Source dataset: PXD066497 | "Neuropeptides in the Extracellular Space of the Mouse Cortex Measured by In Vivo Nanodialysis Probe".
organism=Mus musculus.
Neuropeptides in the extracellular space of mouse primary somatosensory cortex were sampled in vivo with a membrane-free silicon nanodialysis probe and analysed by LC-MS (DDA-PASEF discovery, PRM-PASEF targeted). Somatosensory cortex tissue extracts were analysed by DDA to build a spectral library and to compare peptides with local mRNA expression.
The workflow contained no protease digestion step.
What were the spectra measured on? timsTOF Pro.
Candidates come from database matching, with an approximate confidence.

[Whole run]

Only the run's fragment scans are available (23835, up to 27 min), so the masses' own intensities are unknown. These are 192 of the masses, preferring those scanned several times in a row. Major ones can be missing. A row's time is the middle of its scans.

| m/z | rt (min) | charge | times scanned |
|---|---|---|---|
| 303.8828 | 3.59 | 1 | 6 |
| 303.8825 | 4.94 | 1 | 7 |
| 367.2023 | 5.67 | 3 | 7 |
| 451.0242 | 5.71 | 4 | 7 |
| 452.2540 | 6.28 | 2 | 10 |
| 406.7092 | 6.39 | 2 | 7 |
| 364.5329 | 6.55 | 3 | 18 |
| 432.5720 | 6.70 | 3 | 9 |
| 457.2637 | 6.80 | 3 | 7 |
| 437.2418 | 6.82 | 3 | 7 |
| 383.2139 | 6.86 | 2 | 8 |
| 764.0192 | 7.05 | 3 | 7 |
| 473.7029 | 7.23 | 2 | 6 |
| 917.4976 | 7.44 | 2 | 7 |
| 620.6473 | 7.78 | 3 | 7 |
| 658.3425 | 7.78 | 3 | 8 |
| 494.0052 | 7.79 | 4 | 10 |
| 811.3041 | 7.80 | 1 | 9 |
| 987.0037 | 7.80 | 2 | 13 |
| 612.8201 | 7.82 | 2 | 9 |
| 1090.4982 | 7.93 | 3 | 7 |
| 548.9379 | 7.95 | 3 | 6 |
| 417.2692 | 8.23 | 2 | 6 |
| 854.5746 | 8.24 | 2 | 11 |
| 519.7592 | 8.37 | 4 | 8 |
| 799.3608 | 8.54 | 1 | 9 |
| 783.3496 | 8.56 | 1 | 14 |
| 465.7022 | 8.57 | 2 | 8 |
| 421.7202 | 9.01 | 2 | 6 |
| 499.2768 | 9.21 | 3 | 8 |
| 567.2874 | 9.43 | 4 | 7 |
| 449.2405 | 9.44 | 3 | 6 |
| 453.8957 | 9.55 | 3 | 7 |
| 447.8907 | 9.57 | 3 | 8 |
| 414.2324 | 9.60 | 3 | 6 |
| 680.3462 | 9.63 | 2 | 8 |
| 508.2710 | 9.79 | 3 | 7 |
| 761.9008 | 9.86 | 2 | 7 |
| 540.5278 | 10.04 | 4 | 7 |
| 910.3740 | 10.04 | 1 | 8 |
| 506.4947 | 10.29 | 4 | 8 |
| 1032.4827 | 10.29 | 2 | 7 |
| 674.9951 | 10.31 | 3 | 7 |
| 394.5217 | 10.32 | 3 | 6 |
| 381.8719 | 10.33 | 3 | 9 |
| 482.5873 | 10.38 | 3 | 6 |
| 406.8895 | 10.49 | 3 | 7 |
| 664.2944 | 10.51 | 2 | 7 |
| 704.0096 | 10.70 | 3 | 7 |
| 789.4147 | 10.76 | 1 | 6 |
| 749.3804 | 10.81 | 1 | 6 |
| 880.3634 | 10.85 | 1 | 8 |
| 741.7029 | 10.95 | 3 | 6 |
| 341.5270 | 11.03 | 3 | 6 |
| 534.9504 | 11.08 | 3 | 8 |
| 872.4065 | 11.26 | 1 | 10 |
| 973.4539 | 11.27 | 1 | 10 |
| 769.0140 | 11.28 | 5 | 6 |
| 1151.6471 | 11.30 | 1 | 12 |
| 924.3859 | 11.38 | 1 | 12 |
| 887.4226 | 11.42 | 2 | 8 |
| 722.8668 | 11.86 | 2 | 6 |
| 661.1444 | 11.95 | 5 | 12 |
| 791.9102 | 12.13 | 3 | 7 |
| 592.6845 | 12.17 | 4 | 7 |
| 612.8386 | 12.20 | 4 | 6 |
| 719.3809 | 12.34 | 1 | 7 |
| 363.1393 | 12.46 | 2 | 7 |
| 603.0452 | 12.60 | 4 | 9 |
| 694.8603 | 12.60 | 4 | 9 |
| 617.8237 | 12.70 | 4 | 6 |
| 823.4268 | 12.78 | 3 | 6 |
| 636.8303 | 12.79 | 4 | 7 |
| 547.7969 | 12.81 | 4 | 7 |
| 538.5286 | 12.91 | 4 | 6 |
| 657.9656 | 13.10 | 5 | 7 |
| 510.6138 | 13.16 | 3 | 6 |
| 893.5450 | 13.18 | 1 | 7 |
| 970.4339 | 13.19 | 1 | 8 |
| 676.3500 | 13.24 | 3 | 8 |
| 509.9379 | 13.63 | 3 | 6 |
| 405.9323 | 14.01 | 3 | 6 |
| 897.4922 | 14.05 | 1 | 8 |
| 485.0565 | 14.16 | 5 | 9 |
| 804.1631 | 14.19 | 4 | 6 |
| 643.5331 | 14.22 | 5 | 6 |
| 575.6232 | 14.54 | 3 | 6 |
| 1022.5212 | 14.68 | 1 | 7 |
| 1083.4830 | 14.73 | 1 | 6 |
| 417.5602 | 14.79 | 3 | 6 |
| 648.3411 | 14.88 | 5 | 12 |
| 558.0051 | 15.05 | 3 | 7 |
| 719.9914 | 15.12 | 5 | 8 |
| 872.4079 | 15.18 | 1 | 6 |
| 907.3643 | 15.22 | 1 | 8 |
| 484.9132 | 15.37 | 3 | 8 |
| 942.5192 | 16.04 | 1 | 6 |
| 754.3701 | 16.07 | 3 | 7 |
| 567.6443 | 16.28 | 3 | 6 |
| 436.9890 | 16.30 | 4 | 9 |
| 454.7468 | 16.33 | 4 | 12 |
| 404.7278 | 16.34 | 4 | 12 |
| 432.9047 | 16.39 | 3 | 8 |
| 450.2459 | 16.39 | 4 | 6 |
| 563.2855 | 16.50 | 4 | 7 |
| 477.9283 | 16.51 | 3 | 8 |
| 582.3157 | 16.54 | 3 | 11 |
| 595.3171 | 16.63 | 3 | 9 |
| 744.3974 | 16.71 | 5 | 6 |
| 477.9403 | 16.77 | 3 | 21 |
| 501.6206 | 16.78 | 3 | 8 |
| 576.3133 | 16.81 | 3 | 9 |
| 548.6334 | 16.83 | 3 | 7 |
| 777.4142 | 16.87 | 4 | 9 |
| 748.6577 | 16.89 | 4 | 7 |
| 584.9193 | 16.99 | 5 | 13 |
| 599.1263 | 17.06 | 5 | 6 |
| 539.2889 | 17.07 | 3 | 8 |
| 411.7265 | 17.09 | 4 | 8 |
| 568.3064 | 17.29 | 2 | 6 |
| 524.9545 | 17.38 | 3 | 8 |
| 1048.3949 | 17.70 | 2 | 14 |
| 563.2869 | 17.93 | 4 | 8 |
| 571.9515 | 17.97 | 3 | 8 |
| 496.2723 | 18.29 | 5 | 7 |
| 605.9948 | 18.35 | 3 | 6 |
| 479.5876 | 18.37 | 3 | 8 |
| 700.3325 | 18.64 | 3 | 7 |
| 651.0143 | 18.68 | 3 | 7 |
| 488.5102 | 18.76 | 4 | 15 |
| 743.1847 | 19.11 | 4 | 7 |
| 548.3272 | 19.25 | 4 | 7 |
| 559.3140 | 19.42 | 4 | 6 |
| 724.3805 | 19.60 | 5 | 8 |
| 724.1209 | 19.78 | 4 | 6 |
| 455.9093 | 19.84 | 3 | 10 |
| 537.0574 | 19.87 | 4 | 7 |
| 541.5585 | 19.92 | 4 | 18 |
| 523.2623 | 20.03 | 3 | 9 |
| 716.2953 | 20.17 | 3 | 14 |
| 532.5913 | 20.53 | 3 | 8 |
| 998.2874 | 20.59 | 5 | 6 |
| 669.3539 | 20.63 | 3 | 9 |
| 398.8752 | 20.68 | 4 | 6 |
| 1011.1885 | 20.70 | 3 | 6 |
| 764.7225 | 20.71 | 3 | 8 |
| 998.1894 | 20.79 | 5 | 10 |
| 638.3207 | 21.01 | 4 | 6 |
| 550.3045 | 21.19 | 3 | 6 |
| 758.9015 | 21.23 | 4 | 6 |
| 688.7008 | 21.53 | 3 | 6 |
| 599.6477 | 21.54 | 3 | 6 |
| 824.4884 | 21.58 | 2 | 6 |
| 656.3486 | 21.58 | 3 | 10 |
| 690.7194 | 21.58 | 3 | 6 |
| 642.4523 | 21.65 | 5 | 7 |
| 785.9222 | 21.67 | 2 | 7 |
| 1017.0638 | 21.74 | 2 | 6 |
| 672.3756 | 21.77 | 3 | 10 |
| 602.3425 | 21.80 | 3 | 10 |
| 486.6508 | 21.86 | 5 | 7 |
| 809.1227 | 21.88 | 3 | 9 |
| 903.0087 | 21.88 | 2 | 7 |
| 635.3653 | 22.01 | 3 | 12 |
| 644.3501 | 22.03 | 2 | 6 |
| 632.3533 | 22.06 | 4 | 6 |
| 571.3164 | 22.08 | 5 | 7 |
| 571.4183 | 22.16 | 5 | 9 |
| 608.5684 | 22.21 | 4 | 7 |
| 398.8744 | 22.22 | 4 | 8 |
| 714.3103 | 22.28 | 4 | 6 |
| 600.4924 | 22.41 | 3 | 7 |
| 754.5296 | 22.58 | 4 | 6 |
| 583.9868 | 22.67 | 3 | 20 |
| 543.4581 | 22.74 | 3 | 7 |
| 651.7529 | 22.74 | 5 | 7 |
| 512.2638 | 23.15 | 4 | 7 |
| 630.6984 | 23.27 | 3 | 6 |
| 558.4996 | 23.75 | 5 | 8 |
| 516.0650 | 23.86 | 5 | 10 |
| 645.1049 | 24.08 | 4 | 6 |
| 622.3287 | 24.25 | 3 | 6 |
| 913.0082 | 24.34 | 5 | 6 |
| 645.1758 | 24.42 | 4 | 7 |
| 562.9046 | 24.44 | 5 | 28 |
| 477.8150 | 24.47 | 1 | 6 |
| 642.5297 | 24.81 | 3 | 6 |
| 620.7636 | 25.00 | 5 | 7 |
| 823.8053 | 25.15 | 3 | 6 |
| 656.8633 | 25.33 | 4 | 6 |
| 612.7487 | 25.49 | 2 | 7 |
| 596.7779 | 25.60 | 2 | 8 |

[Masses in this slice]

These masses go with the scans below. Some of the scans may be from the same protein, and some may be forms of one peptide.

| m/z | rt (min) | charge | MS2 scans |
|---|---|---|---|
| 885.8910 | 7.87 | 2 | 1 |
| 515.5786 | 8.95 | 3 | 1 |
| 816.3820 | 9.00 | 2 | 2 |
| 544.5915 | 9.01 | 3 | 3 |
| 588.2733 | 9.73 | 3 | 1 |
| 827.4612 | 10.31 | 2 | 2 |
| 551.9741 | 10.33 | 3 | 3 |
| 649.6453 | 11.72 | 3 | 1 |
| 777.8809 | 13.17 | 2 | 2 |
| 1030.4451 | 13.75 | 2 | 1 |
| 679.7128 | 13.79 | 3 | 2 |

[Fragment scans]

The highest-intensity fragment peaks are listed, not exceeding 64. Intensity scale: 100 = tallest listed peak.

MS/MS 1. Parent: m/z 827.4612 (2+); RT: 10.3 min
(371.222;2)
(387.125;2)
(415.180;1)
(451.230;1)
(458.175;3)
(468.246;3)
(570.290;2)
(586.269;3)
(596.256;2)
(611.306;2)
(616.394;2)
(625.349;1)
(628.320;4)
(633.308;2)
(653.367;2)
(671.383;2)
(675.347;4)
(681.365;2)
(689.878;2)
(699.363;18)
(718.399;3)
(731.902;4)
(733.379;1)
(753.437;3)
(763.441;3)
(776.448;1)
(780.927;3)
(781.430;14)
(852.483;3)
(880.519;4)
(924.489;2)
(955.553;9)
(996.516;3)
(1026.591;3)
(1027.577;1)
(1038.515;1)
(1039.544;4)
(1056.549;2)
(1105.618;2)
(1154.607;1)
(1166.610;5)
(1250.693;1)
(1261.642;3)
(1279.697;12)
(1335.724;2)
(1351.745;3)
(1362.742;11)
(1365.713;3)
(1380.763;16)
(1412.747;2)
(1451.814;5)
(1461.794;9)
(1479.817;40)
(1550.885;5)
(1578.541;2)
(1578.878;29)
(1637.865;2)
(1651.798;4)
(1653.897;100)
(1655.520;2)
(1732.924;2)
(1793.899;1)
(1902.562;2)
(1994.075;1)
Explained peaks:
  616.394 y6
  955.553 y9 +PQN
  1026.591 y10 +A
  1412.747 y13 +EEQ
  371.222 b3 +LKE
  628.320 b5 +EQ
  699.363 b6 +A
  924.489 b8 +PQ
  1038.515 b9 +N
  1166.610 b10 +K
  1279.697 b11 +I
  1380.763 b12 +T
  1479.817 b13 +V
  1578.878 b14 +V
  611.306 b5-NH3
  681.365 b6-H2O
  1362.742 b12-H2O
  1461.794 b13-H2O
  731.902 b13-NH3++
  780.927 b14-H2O++
  781.430 b14-NH3++
  1451.814 a13
  1550.885 a14
Match: LKEEQAPQNKITVVG (secure)

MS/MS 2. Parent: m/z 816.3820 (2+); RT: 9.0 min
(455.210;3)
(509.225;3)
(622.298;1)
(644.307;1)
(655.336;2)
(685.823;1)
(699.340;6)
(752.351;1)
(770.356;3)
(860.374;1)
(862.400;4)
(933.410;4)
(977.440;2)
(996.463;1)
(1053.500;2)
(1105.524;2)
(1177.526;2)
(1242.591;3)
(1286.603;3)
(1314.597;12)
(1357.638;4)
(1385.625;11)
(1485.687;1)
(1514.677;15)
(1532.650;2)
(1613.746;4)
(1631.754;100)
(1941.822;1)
Explained peaks:
  699.340 y6
  862.400 y7 +Y
  977.440 y8 +D
  1105.524 y9 +K
  1242.591 y10 +H
  655.336 b6
  770.356 b7 +D
  933.410 b8 +Y
  1177.526 b10 +PF
  1314.597 b11 +H
  1385.625 b12 +A
  1514.677 b13 +E
  509.225 b5-H2O
  752.351 b7-H2O
  1286.603 a11
  1357.638 a12
  1631.754 precursor
Match: SCAKHKDYPFHAEV (secure)

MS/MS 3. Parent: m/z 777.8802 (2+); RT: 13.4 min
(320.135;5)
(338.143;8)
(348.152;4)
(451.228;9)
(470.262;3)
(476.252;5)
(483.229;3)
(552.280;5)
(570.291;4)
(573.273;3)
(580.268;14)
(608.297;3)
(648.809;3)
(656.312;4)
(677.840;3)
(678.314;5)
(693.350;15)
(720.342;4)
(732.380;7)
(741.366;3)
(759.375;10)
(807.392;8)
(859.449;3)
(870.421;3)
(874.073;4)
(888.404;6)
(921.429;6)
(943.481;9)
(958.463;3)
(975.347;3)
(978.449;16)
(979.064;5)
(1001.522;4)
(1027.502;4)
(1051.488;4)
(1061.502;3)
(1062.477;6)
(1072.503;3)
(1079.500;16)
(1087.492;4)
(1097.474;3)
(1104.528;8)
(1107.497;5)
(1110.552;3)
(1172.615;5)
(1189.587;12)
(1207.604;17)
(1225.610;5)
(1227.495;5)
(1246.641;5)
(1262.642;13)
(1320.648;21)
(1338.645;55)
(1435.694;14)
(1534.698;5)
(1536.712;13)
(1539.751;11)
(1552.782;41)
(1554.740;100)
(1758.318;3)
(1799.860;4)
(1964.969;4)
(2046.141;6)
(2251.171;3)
Explained peaks:
  348.152 y3 +MPT
  476.252 y4 +K
  1104.528 y10
  677.840 y12++ +HL
  338.143 b3 +(+42.01)-ASH
  451.228 b4 +L
  580.268 b5 +E
  693.350 b6 +L
  807.392 b7 +N
  921.429 b8 +N
  978.449 b9 +G
  1079.500 b10 +T
  1207.604 b11 +K
  1338.645 b12 +M
  1435.694 b13 +P
  958.463 y9-NH3
  1087.492 y10-NH3
  320.135 b3-H2O
  1061.502 b10-H2O
  1062.477 b10-NH3
  1189.587 b11-H2O
  1320.648 b12-H2O
  1554.740 precursor
Match: (+42.01)-ASHLELNNGTKMPT (secure)

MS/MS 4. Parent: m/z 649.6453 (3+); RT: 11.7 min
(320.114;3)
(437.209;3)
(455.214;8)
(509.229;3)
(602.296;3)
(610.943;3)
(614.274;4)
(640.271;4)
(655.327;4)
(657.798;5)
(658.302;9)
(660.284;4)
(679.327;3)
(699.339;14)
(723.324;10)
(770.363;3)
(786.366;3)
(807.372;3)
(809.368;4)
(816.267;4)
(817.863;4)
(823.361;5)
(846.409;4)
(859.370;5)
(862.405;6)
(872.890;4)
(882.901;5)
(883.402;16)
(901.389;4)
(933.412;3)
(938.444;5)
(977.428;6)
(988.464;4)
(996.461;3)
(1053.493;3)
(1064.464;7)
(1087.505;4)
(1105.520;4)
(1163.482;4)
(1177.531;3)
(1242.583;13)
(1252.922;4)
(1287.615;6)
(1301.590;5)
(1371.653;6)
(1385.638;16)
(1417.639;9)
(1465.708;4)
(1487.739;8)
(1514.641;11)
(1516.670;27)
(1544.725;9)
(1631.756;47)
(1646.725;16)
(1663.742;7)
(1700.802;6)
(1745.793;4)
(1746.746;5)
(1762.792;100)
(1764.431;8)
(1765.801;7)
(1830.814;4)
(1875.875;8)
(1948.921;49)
Compared with scan 2, this peptide measures about 315.16 Da heavier. Shared peaks include that scan's y6, y7, y8, y9 and y10. Moved by the same mass: that scan's b12 to 1700.802 (b15 here).
Explained peaks:
  602.296 y5
  699.339 y6 +P
  862.405 y7 +Y
  977.428 y8 +D
  1105.520 y9 +K
  1242.583 y10 +H
  1544.725 y13 +CAK
  1631.756 y14 +S
  1762.792 y15 +M
  1875.875 y16 +L
  938.444 y16++
  1700.802 b15
  437.209 y4-H2O
  1087.505 y9-H2O
  807.372 y14-H2O++
  872.890 y15-H2O++
Match: ALMSCAKHKDYPFHAEV (secure)

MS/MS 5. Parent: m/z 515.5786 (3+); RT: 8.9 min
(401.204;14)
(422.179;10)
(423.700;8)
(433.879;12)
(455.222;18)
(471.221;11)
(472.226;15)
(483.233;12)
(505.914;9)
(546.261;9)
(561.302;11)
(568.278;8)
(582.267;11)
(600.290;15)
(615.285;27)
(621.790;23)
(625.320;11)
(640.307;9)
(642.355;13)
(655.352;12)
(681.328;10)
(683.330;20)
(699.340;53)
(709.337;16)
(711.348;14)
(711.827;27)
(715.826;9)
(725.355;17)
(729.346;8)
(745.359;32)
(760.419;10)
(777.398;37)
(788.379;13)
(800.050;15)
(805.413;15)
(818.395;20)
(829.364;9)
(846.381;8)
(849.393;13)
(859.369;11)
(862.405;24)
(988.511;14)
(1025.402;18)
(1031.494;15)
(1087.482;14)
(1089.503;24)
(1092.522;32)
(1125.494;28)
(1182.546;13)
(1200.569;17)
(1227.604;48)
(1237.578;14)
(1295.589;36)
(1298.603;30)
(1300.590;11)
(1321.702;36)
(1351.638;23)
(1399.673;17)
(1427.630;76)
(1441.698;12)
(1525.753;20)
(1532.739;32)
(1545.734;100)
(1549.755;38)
Compared with scan 2, this peptide measures about 87.04 Da lighter. The peaks in common include that scan's y6 and y7. Shifted by that mass: that scan's b7 to 683.330 (b6 here), b8 to 846.381 (b7 here), b12 to 1298.603 (b11 here), b13 to 1427.630 (b12 here).
Explained peaks:
  455.222 y4
  699.340 y6 +PF
  862.405 y7 +Y
  621.790 y10++ +HKD
  1441.698 y12 +AK
  683.330 b6
  846.381 b7 +Y
  423.700 b7++
  472.226 b8++ +P
  1298.603 b11 +FHA
  1427.630 b12 +E
  681.328 y6-H2O
  829.364 b7-NH3
  818.395 a7
  582.267 int. PFHAE
Match: CAKHKDYPFHAEV (secure)

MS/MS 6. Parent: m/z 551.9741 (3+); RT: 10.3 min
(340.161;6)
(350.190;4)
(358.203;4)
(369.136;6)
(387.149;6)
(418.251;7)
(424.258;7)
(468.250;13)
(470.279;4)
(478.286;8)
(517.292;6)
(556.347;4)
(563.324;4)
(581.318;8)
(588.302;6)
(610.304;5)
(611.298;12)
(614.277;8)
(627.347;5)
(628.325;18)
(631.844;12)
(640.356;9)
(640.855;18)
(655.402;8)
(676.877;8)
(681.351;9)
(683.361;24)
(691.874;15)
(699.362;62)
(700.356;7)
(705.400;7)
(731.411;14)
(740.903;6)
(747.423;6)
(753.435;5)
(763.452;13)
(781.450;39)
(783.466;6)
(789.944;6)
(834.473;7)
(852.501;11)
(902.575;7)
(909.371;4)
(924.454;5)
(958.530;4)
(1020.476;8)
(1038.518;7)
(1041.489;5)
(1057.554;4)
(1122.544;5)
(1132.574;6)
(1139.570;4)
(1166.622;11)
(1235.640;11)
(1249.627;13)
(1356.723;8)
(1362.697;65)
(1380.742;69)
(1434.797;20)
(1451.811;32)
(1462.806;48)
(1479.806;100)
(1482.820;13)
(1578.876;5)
Same neutral mass as scan 1, at another charge and at about the same time. Recurring here: that scan's b5, b6, b9, b10, b12, b13 and b14.
Explained peaks:
  478.286 y9++
  628.325 b5
  699.362 b6 +A
  350.190 b6++
  1038.518 b9 +PQN
  1166.622 b10 +K
  640.356 b11++ +I
  1380.742 b12 +T
  1479.806 b13 +V
  1578.876 b14 +V
  789.944 b14++
  611.298 b5-NH3
  681.351 b6-H2O
  631.844 b11-NH3++
  1462.806 b13-NH3
  731.411 b13-H2O++
  1451.811 a13
  340.161 int. PQN
  387.149 int. EEQ
Match: LKEEQAPQNKITVVG (secure)

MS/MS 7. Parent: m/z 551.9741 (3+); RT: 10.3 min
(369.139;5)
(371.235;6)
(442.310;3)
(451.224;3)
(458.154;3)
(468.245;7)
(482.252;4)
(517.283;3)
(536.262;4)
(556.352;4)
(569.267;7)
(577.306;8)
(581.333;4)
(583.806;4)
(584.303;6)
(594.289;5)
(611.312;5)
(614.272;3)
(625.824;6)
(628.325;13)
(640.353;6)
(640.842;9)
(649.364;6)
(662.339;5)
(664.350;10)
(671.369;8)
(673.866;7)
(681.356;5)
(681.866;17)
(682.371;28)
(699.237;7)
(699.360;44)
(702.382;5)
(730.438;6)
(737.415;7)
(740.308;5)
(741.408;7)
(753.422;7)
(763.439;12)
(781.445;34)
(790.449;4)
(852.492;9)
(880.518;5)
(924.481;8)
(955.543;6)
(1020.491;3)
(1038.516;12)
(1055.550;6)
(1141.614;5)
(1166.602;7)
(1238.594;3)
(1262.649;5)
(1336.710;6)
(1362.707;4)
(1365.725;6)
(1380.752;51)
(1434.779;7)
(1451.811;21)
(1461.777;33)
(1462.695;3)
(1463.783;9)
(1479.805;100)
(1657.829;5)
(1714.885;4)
The same precursor as scan 6 and at about the same time. Shared peaks include that scan's b5, b6, b9, b10, b11++, b12 and b13.
Explained peaks:
  730.438 y7
  955.543 y9 +PQ
  371.235 b3 +LKE
  628.325 b5 +EQ
  699.360 b6 +A
  924.481 b8 +PQ
  1038.516 b9 +N
  1166.602 b10 +K
  583.806 b10++
  640.353 b11++ +I
  1380.752 b12 +T
  1479.805 b13 +V
  482.252 b4-H2O
  611.312 b5-NH3
  681.356 b6-H2O
  1020.491 b9-H2O
  1262.649 b11-NH3
  1362.707 b12-H2O
  681.866 b12-H2O++
  682.371 b12-NH3++
  1461.777 b13-H2O
  671.369 a6
  1451.811 a13
  581.333 int. PQNKI
Match: LKEEQAPQNKITVVG (secure)

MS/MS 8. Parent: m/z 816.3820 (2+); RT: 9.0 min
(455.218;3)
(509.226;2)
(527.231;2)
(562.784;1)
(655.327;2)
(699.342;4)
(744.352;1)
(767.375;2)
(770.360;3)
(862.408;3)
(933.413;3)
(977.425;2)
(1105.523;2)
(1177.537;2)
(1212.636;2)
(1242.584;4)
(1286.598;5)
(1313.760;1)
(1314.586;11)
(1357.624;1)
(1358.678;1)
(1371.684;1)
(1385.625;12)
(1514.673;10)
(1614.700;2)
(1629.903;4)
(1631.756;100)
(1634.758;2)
Same precursor as scan 2 and at about the same time. Shared peaks include that scan's b11, b12, b13, y6, y7, y8, y9 and y10.
Explained peaks:
  455.218 y4
  699.342 y6 +PF
  862.408 y7 +Y
  977.425 y8 +D
  1105.523 y9 +K
  1242.584 y10 +H
  527.231 b5
  655.327 b6 +K
  770.360 b7 +D
  933.413 b8 +Y
  1177.537 b10 +PF
  1314.586 b11 +H
  1385.625 b12 +A
  1514.673 b13 +E
  509.226 b5-H2O
  1286.598 a11
  1631.756 precursor
Match: SCAKHKDYPFHAEV (secure)

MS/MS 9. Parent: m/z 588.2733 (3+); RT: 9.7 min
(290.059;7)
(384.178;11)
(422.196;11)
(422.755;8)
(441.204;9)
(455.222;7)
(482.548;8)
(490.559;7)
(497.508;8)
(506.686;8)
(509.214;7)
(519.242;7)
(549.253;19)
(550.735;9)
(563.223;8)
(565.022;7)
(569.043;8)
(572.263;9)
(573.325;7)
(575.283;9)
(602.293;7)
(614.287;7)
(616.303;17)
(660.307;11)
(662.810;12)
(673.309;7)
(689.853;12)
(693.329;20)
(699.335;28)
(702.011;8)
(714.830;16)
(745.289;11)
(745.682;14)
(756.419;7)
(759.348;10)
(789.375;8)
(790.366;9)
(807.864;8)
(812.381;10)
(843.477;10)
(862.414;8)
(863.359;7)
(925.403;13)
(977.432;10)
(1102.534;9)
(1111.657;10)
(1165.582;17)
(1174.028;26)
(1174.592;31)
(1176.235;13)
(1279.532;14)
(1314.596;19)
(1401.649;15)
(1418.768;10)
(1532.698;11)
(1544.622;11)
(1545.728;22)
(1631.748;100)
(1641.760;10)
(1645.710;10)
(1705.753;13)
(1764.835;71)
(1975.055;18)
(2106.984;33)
Relative to scan 2, this peptide measures about 131.05 Da heavier. Recurring here: scan 2's y6, y7 and y8. Moved by the same mass: scan 2's b13 to 1645.710 (b14 here).
Explained peaks:
  455.222 y4
  602.293 y5 +F
  699.335 y6 +P
  862.414 y7 +Y
  977.432 y8 +D
  1631.748 y14
  1645.710 b14
  807.864 y14-NH3++
  572.263 b10-H2O++
Match: MSCAKHKDYPFHAEV (secure)

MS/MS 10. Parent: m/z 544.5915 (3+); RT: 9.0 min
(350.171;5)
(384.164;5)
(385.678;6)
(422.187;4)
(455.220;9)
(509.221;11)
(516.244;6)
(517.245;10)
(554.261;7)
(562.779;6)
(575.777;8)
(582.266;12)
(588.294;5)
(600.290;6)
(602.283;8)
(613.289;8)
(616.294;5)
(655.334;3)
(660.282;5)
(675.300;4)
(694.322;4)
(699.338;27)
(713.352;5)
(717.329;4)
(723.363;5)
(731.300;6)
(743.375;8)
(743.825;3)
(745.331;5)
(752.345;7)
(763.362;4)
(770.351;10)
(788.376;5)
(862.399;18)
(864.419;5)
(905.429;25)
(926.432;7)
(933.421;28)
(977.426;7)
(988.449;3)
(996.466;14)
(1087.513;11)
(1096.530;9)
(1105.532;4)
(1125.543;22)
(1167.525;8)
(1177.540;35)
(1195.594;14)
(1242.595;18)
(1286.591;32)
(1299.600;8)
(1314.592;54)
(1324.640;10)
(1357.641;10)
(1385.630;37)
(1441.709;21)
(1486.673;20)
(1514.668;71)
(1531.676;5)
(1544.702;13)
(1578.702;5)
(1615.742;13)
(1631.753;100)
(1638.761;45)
Same neutral mass as scan 2, in a different charge state and at about the same time. Recurring here: scan 2's b11, b12, b13, y6, y7, y8, y9 and y10.
Explained peaks:
  455.220 y4
  602.283 y5 +F
  699.338 y6 +P
  350.171 y6++
  862.399 y7 +Y
  977.426 y8 +D
  1105.532 y9 +K
  1242.595 y10 +H
  1441.709 y12 +AK
  1544.702 y13 +C
  655.334 b6
  770.351 b7 +D
  385.678 b7++
  933.421 b8 +Y
  1177.540 b10 +PF
  1314.592 b11 +H
  1385.630 b12 +A
  1514.668 b13 +E
  1087.513 y9-H2O
  613.289 y10-NH3++
  509.221 b5-H2O
  752.345 b7-H2O
  1286.591 a11
  1357.641 a12
  1486.673 a13
  1631.753 precursor
Match: SCAKHKDYPFHAEV (secure)

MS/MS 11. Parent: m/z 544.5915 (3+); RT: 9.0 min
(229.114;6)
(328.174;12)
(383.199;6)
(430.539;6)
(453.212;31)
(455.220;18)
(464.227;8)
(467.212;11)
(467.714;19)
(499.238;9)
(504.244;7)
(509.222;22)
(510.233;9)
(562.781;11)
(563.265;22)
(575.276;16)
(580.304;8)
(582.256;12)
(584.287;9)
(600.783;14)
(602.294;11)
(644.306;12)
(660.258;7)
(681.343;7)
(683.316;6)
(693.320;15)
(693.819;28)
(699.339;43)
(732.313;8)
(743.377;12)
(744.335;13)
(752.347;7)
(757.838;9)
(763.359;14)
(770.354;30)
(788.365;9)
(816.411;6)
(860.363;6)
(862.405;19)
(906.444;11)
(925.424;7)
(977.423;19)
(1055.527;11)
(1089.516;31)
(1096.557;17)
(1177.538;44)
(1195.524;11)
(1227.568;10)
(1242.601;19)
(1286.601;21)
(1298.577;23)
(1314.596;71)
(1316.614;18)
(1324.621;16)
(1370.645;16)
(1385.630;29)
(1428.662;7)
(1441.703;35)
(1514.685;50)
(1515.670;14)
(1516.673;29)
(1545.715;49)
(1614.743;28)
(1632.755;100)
The same precursor as scan 10 and at about the same time. The peaks in common include scan 10's b13, y4, y5, y6, y7, y8, y10 and y12.
Explained peaks:
  455.220 y4
  602.294 y5 +F
  699.339 y6 +P
  862.405 y7 +Y
  977.423 y8 +D
  1242.601 y10 +HK
  1441.703 y12 +AK
  328.174 b6++
  770.354 b7 +D
  467.212 b8++ +Y
  1177.538 b10 +PF
  1314.596 b11 +H
  1385.630 b12 +A
  693.320 b12++
  1514.685 b13 +E
  757.838 b13++
  229.114 y2-H2O
  584.287 y5-H2O
  509.222 b5-H2O
  752.347 b7-H2O
  1286.601 a11
  504.244 int. KDYP
Match: SCAKHKDYPFHAEV (secure)

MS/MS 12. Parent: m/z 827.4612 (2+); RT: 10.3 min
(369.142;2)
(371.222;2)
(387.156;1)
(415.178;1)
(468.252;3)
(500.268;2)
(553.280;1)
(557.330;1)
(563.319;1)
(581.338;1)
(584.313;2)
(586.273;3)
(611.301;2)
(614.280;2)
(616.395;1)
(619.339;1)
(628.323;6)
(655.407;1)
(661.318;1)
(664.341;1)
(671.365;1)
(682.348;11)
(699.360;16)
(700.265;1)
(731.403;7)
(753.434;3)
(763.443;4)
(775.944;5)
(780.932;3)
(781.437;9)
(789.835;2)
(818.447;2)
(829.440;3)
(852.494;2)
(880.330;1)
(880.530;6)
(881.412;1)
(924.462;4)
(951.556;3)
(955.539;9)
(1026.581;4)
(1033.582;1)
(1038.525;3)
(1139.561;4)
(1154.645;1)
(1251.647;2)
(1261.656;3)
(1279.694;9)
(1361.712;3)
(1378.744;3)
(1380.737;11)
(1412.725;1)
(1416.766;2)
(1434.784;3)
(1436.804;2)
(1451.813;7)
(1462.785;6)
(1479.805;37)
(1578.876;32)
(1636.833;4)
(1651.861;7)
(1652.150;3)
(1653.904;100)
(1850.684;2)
The same precursor as scan 1 and at about the same time. Shared peaks include scan 1's b11, b12, b13, b14, y6, y9, y10 and y13.
Explained peaks:
  616.395 y6
  955.539 y9 +PQN
  1026.581 y10 +A
  1154.645 y11 +Q
  1412.725 y13 +EE
  371.222 b3 +LKE
  500.268 b4 +E
  628.323 b5 +Q
  699.360 b6 +A
  924.462 b8 +PQ
  1038.525 b9 +N
  1279.694 b11 +KI
  1380.737 b12 +T
  1479.805 b13 +V
  1578.876 b14 +V
  611.301 b5-NH3
  682.348 b6-NH3
  1261.656 b11-H2O
  1462.785 b13-NH3
  731.403 b13-H2O++
  780.932 b14-H2O++
  781.437 b14-NH3++
  671.365 a6
  1451.813 a13
  818.447 precursor-H2O++
  1653.904 precursor
  468.252 int. PQNK
  581.338 int. PQNKI
Match: LKEEQAPQNKITVVG (secure)

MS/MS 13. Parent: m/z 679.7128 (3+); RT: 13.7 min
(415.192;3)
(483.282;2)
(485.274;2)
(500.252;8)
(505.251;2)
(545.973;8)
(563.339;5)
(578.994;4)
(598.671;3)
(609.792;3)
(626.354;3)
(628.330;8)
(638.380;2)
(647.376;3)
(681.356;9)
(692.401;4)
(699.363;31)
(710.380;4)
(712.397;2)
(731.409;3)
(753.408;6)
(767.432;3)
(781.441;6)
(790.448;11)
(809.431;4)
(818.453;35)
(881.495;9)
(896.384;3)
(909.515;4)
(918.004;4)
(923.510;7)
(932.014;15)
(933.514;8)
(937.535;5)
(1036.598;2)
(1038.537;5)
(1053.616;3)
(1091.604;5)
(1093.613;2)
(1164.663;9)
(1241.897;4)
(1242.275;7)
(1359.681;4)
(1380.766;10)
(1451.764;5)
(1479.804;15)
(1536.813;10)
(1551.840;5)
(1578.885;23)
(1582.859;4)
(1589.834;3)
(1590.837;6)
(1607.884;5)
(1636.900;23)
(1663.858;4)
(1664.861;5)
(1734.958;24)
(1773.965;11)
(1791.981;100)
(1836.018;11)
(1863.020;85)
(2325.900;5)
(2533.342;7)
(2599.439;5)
Relative to scan 1, this peptide measures about 383.21 Da heavier. The peaks in common include that scan's b5, b6, b13 and b14.
Explained peaks:
  628.330 b5
  699.363 b6 +A
  1479.804 b13
  1578.885 b14 +V
  818.453 b15++ +G
  1734.958 b16 +V
  1791.981 b17 +G
  1863.020 b18 +A
  932.014 b18++
  681.356 b6-H2O
  731.409 b13-H2O++
  781.441 b14-NH3++
  1773.965 b17-H2O
  923.510 b18-NH3++
Match: LKEEQAPQNKITVVGVGAVG (secure)

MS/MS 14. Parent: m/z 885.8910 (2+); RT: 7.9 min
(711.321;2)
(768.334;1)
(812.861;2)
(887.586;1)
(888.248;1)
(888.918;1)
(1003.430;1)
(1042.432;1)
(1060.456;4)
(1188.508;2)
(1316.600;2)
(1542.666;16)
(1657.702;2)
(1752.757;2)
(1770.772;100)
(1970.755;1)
Explained peaks:
  1003.430 y9
  1060.456 y10 +G
  1188.508 y11 +Q
  1316.600 y12 +K
  1657.702 y15 +DPE
  711.321 b6
  1042.432 y10-H2O
  1770.772 precursor
Match: (+42.01)-ADPEKQGPAESRAEDE (probable)

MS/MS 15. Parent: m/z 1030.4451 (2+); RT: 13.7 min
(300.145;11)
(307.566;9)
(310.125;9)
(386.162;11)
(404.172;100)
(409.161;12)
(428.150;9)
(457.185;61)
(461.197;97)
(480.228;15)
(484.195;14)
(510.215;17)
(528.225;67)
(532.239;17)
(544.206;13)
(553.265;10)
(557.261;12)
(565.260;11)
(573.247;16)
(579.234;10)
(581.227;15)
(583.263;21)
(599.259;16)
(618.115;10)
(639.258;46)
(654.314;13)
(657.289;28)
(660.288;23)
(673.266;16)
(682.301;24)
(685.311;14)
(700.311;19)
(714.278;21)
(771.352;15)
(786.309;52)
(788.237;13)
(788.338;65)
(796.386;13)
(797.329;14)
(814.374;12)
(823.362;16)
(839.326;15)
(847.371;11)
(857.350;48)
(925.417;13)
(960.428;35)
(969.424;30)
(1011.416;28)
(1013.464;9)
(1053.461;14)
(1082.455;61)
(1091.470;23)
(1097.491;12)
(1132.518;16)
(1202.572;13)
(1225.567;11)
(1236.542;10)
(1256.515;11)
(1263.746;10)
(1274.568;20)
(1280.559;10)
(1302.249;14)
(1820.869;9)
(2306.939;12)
Explained peaks:
  404.172 y5
  461.197 y6 +G
  532.239 y7 +A
  660.288 y9 +GA
  788.338 y11 +GA
  960.428 y13 +TA
  1132.518 y15 +TA
  1274.568 y17 +AA
  528.225 b5
  786.309 b7 +EE
  857.350 b8 +A
  386.162 y5-H2O
  1013.464 y14-H2O
  409.161 b4-H2O
  510.215 b5-H2O
  639.258 b6-H2O
  839.326 b8-H2O
  1011.416 b10-H2O
  1082.455 b11-H2O
  599.259 int. PTEEAA
Match: (+42.01)-AESPTEEAATATAGAGAAGPGSSG (probable)

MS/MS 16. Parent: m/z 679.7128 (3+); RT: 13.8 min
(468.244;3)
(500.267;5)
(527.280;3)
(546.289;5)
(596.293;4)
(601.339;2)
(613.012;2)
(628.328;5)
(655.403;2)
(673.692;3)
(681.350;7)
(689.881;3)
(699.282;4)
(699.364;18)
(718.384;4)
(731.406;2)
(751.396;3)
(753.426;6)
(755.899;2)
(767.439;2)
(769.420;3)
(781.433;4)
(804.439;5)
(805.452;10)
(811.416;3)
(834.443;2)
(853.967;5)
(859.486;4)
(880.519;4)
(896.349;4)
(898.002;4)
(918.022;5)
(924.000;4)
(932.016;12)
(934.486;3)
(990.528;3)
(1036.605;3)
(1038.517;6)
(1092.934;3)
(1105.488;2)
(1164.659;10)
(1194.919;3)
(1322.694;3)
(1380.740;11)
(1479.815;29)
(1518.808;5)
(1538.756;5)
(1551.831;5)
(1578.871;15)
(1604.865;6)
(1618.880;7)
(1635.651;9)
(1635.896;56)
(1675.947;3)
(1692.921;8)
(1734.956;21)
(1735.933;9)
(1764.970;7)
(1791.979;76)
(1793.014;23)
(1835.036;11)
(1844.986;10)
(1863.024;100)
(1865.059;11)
Same precursor as scan 13 and at about the same time. Recurring here: that scan's b5, b6, b13, b14, b16, b17, b18 and b18++.
Explained peaks:
  500.267 b4
  628.328 b5 +Q
  699.364 b6 +A
  1038.517 b9 +PQN
  1380.740 b12 +KIT
  1479.815 b13 +V
  1578.871 b14 +V
  1635.896 b15 +G
  1734.956 b16 +V
  1791.979 b17 +G
  1863.024 b18 +A
  932.016 b18++
  681.350 b6-H2O
  731.406 b13-H2O++
  781.433 b14-NH3++
  1618.880 b15-NH3
  1835.036 a18
Match: LKEEQAPQNKITVVGVGAVG (secure)

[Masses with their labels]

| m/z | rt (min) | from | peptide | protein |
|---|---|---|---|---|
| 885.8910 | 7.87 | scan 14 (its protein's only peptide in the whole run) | (+42.01)-ADPEKQGPAESRAEDE | Nap1l5 (rests on one peptide) |
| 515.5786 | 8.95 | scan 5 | CAKHKDYPFHAEV | Akr1b1 |
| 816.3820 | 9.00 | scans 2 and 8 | SCAKHKDYPFHAEV | Akr1b1 |
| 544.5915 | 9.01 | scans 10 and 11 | SCAKHKDYPFHAEV | Akr1b1 |
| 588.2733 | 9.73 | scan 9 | MSCAKHKDYPFHAEV | Akr1b1 |
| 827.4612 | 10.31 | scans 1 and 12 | LKEEQAPQNKITVVG | Ldha |
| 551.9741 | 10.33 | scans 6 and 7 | LKEEQAPQNKITVVG | Ldha |
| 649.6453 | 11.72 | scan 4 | ALMSCAKHKDYPFHAEV | Akr1b1 |
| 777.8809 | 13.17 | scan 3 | (+42.01)-ASHLELNNGTKMPT | Akr1b1 |
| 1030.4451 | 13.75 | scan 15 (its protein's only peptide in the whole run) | (+42.01)-AESPTEEAATATAGAGAAGPGSSG | Ube2z (rests on one peptide) |
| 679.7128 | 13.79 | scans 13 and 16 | LKEEQAPQNKITVVGVGAVG | Ldha |

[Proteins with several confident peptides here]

- Scans 1, 6, 7, 12, 13 and 16: 2 peptides of L-lactate dehydrogenase A chain (Ldha, P06151). These scans cover residues 13-32 of its 332 residues.
- Scans 2, 3, 4, 5, 8, 9, 10 and 11: 5 peptides of Aldo-keto reductase family 1 member B1 (Akr1b1, P45376). These scans cover residues 2-15 and 300-316 of its 316 residues.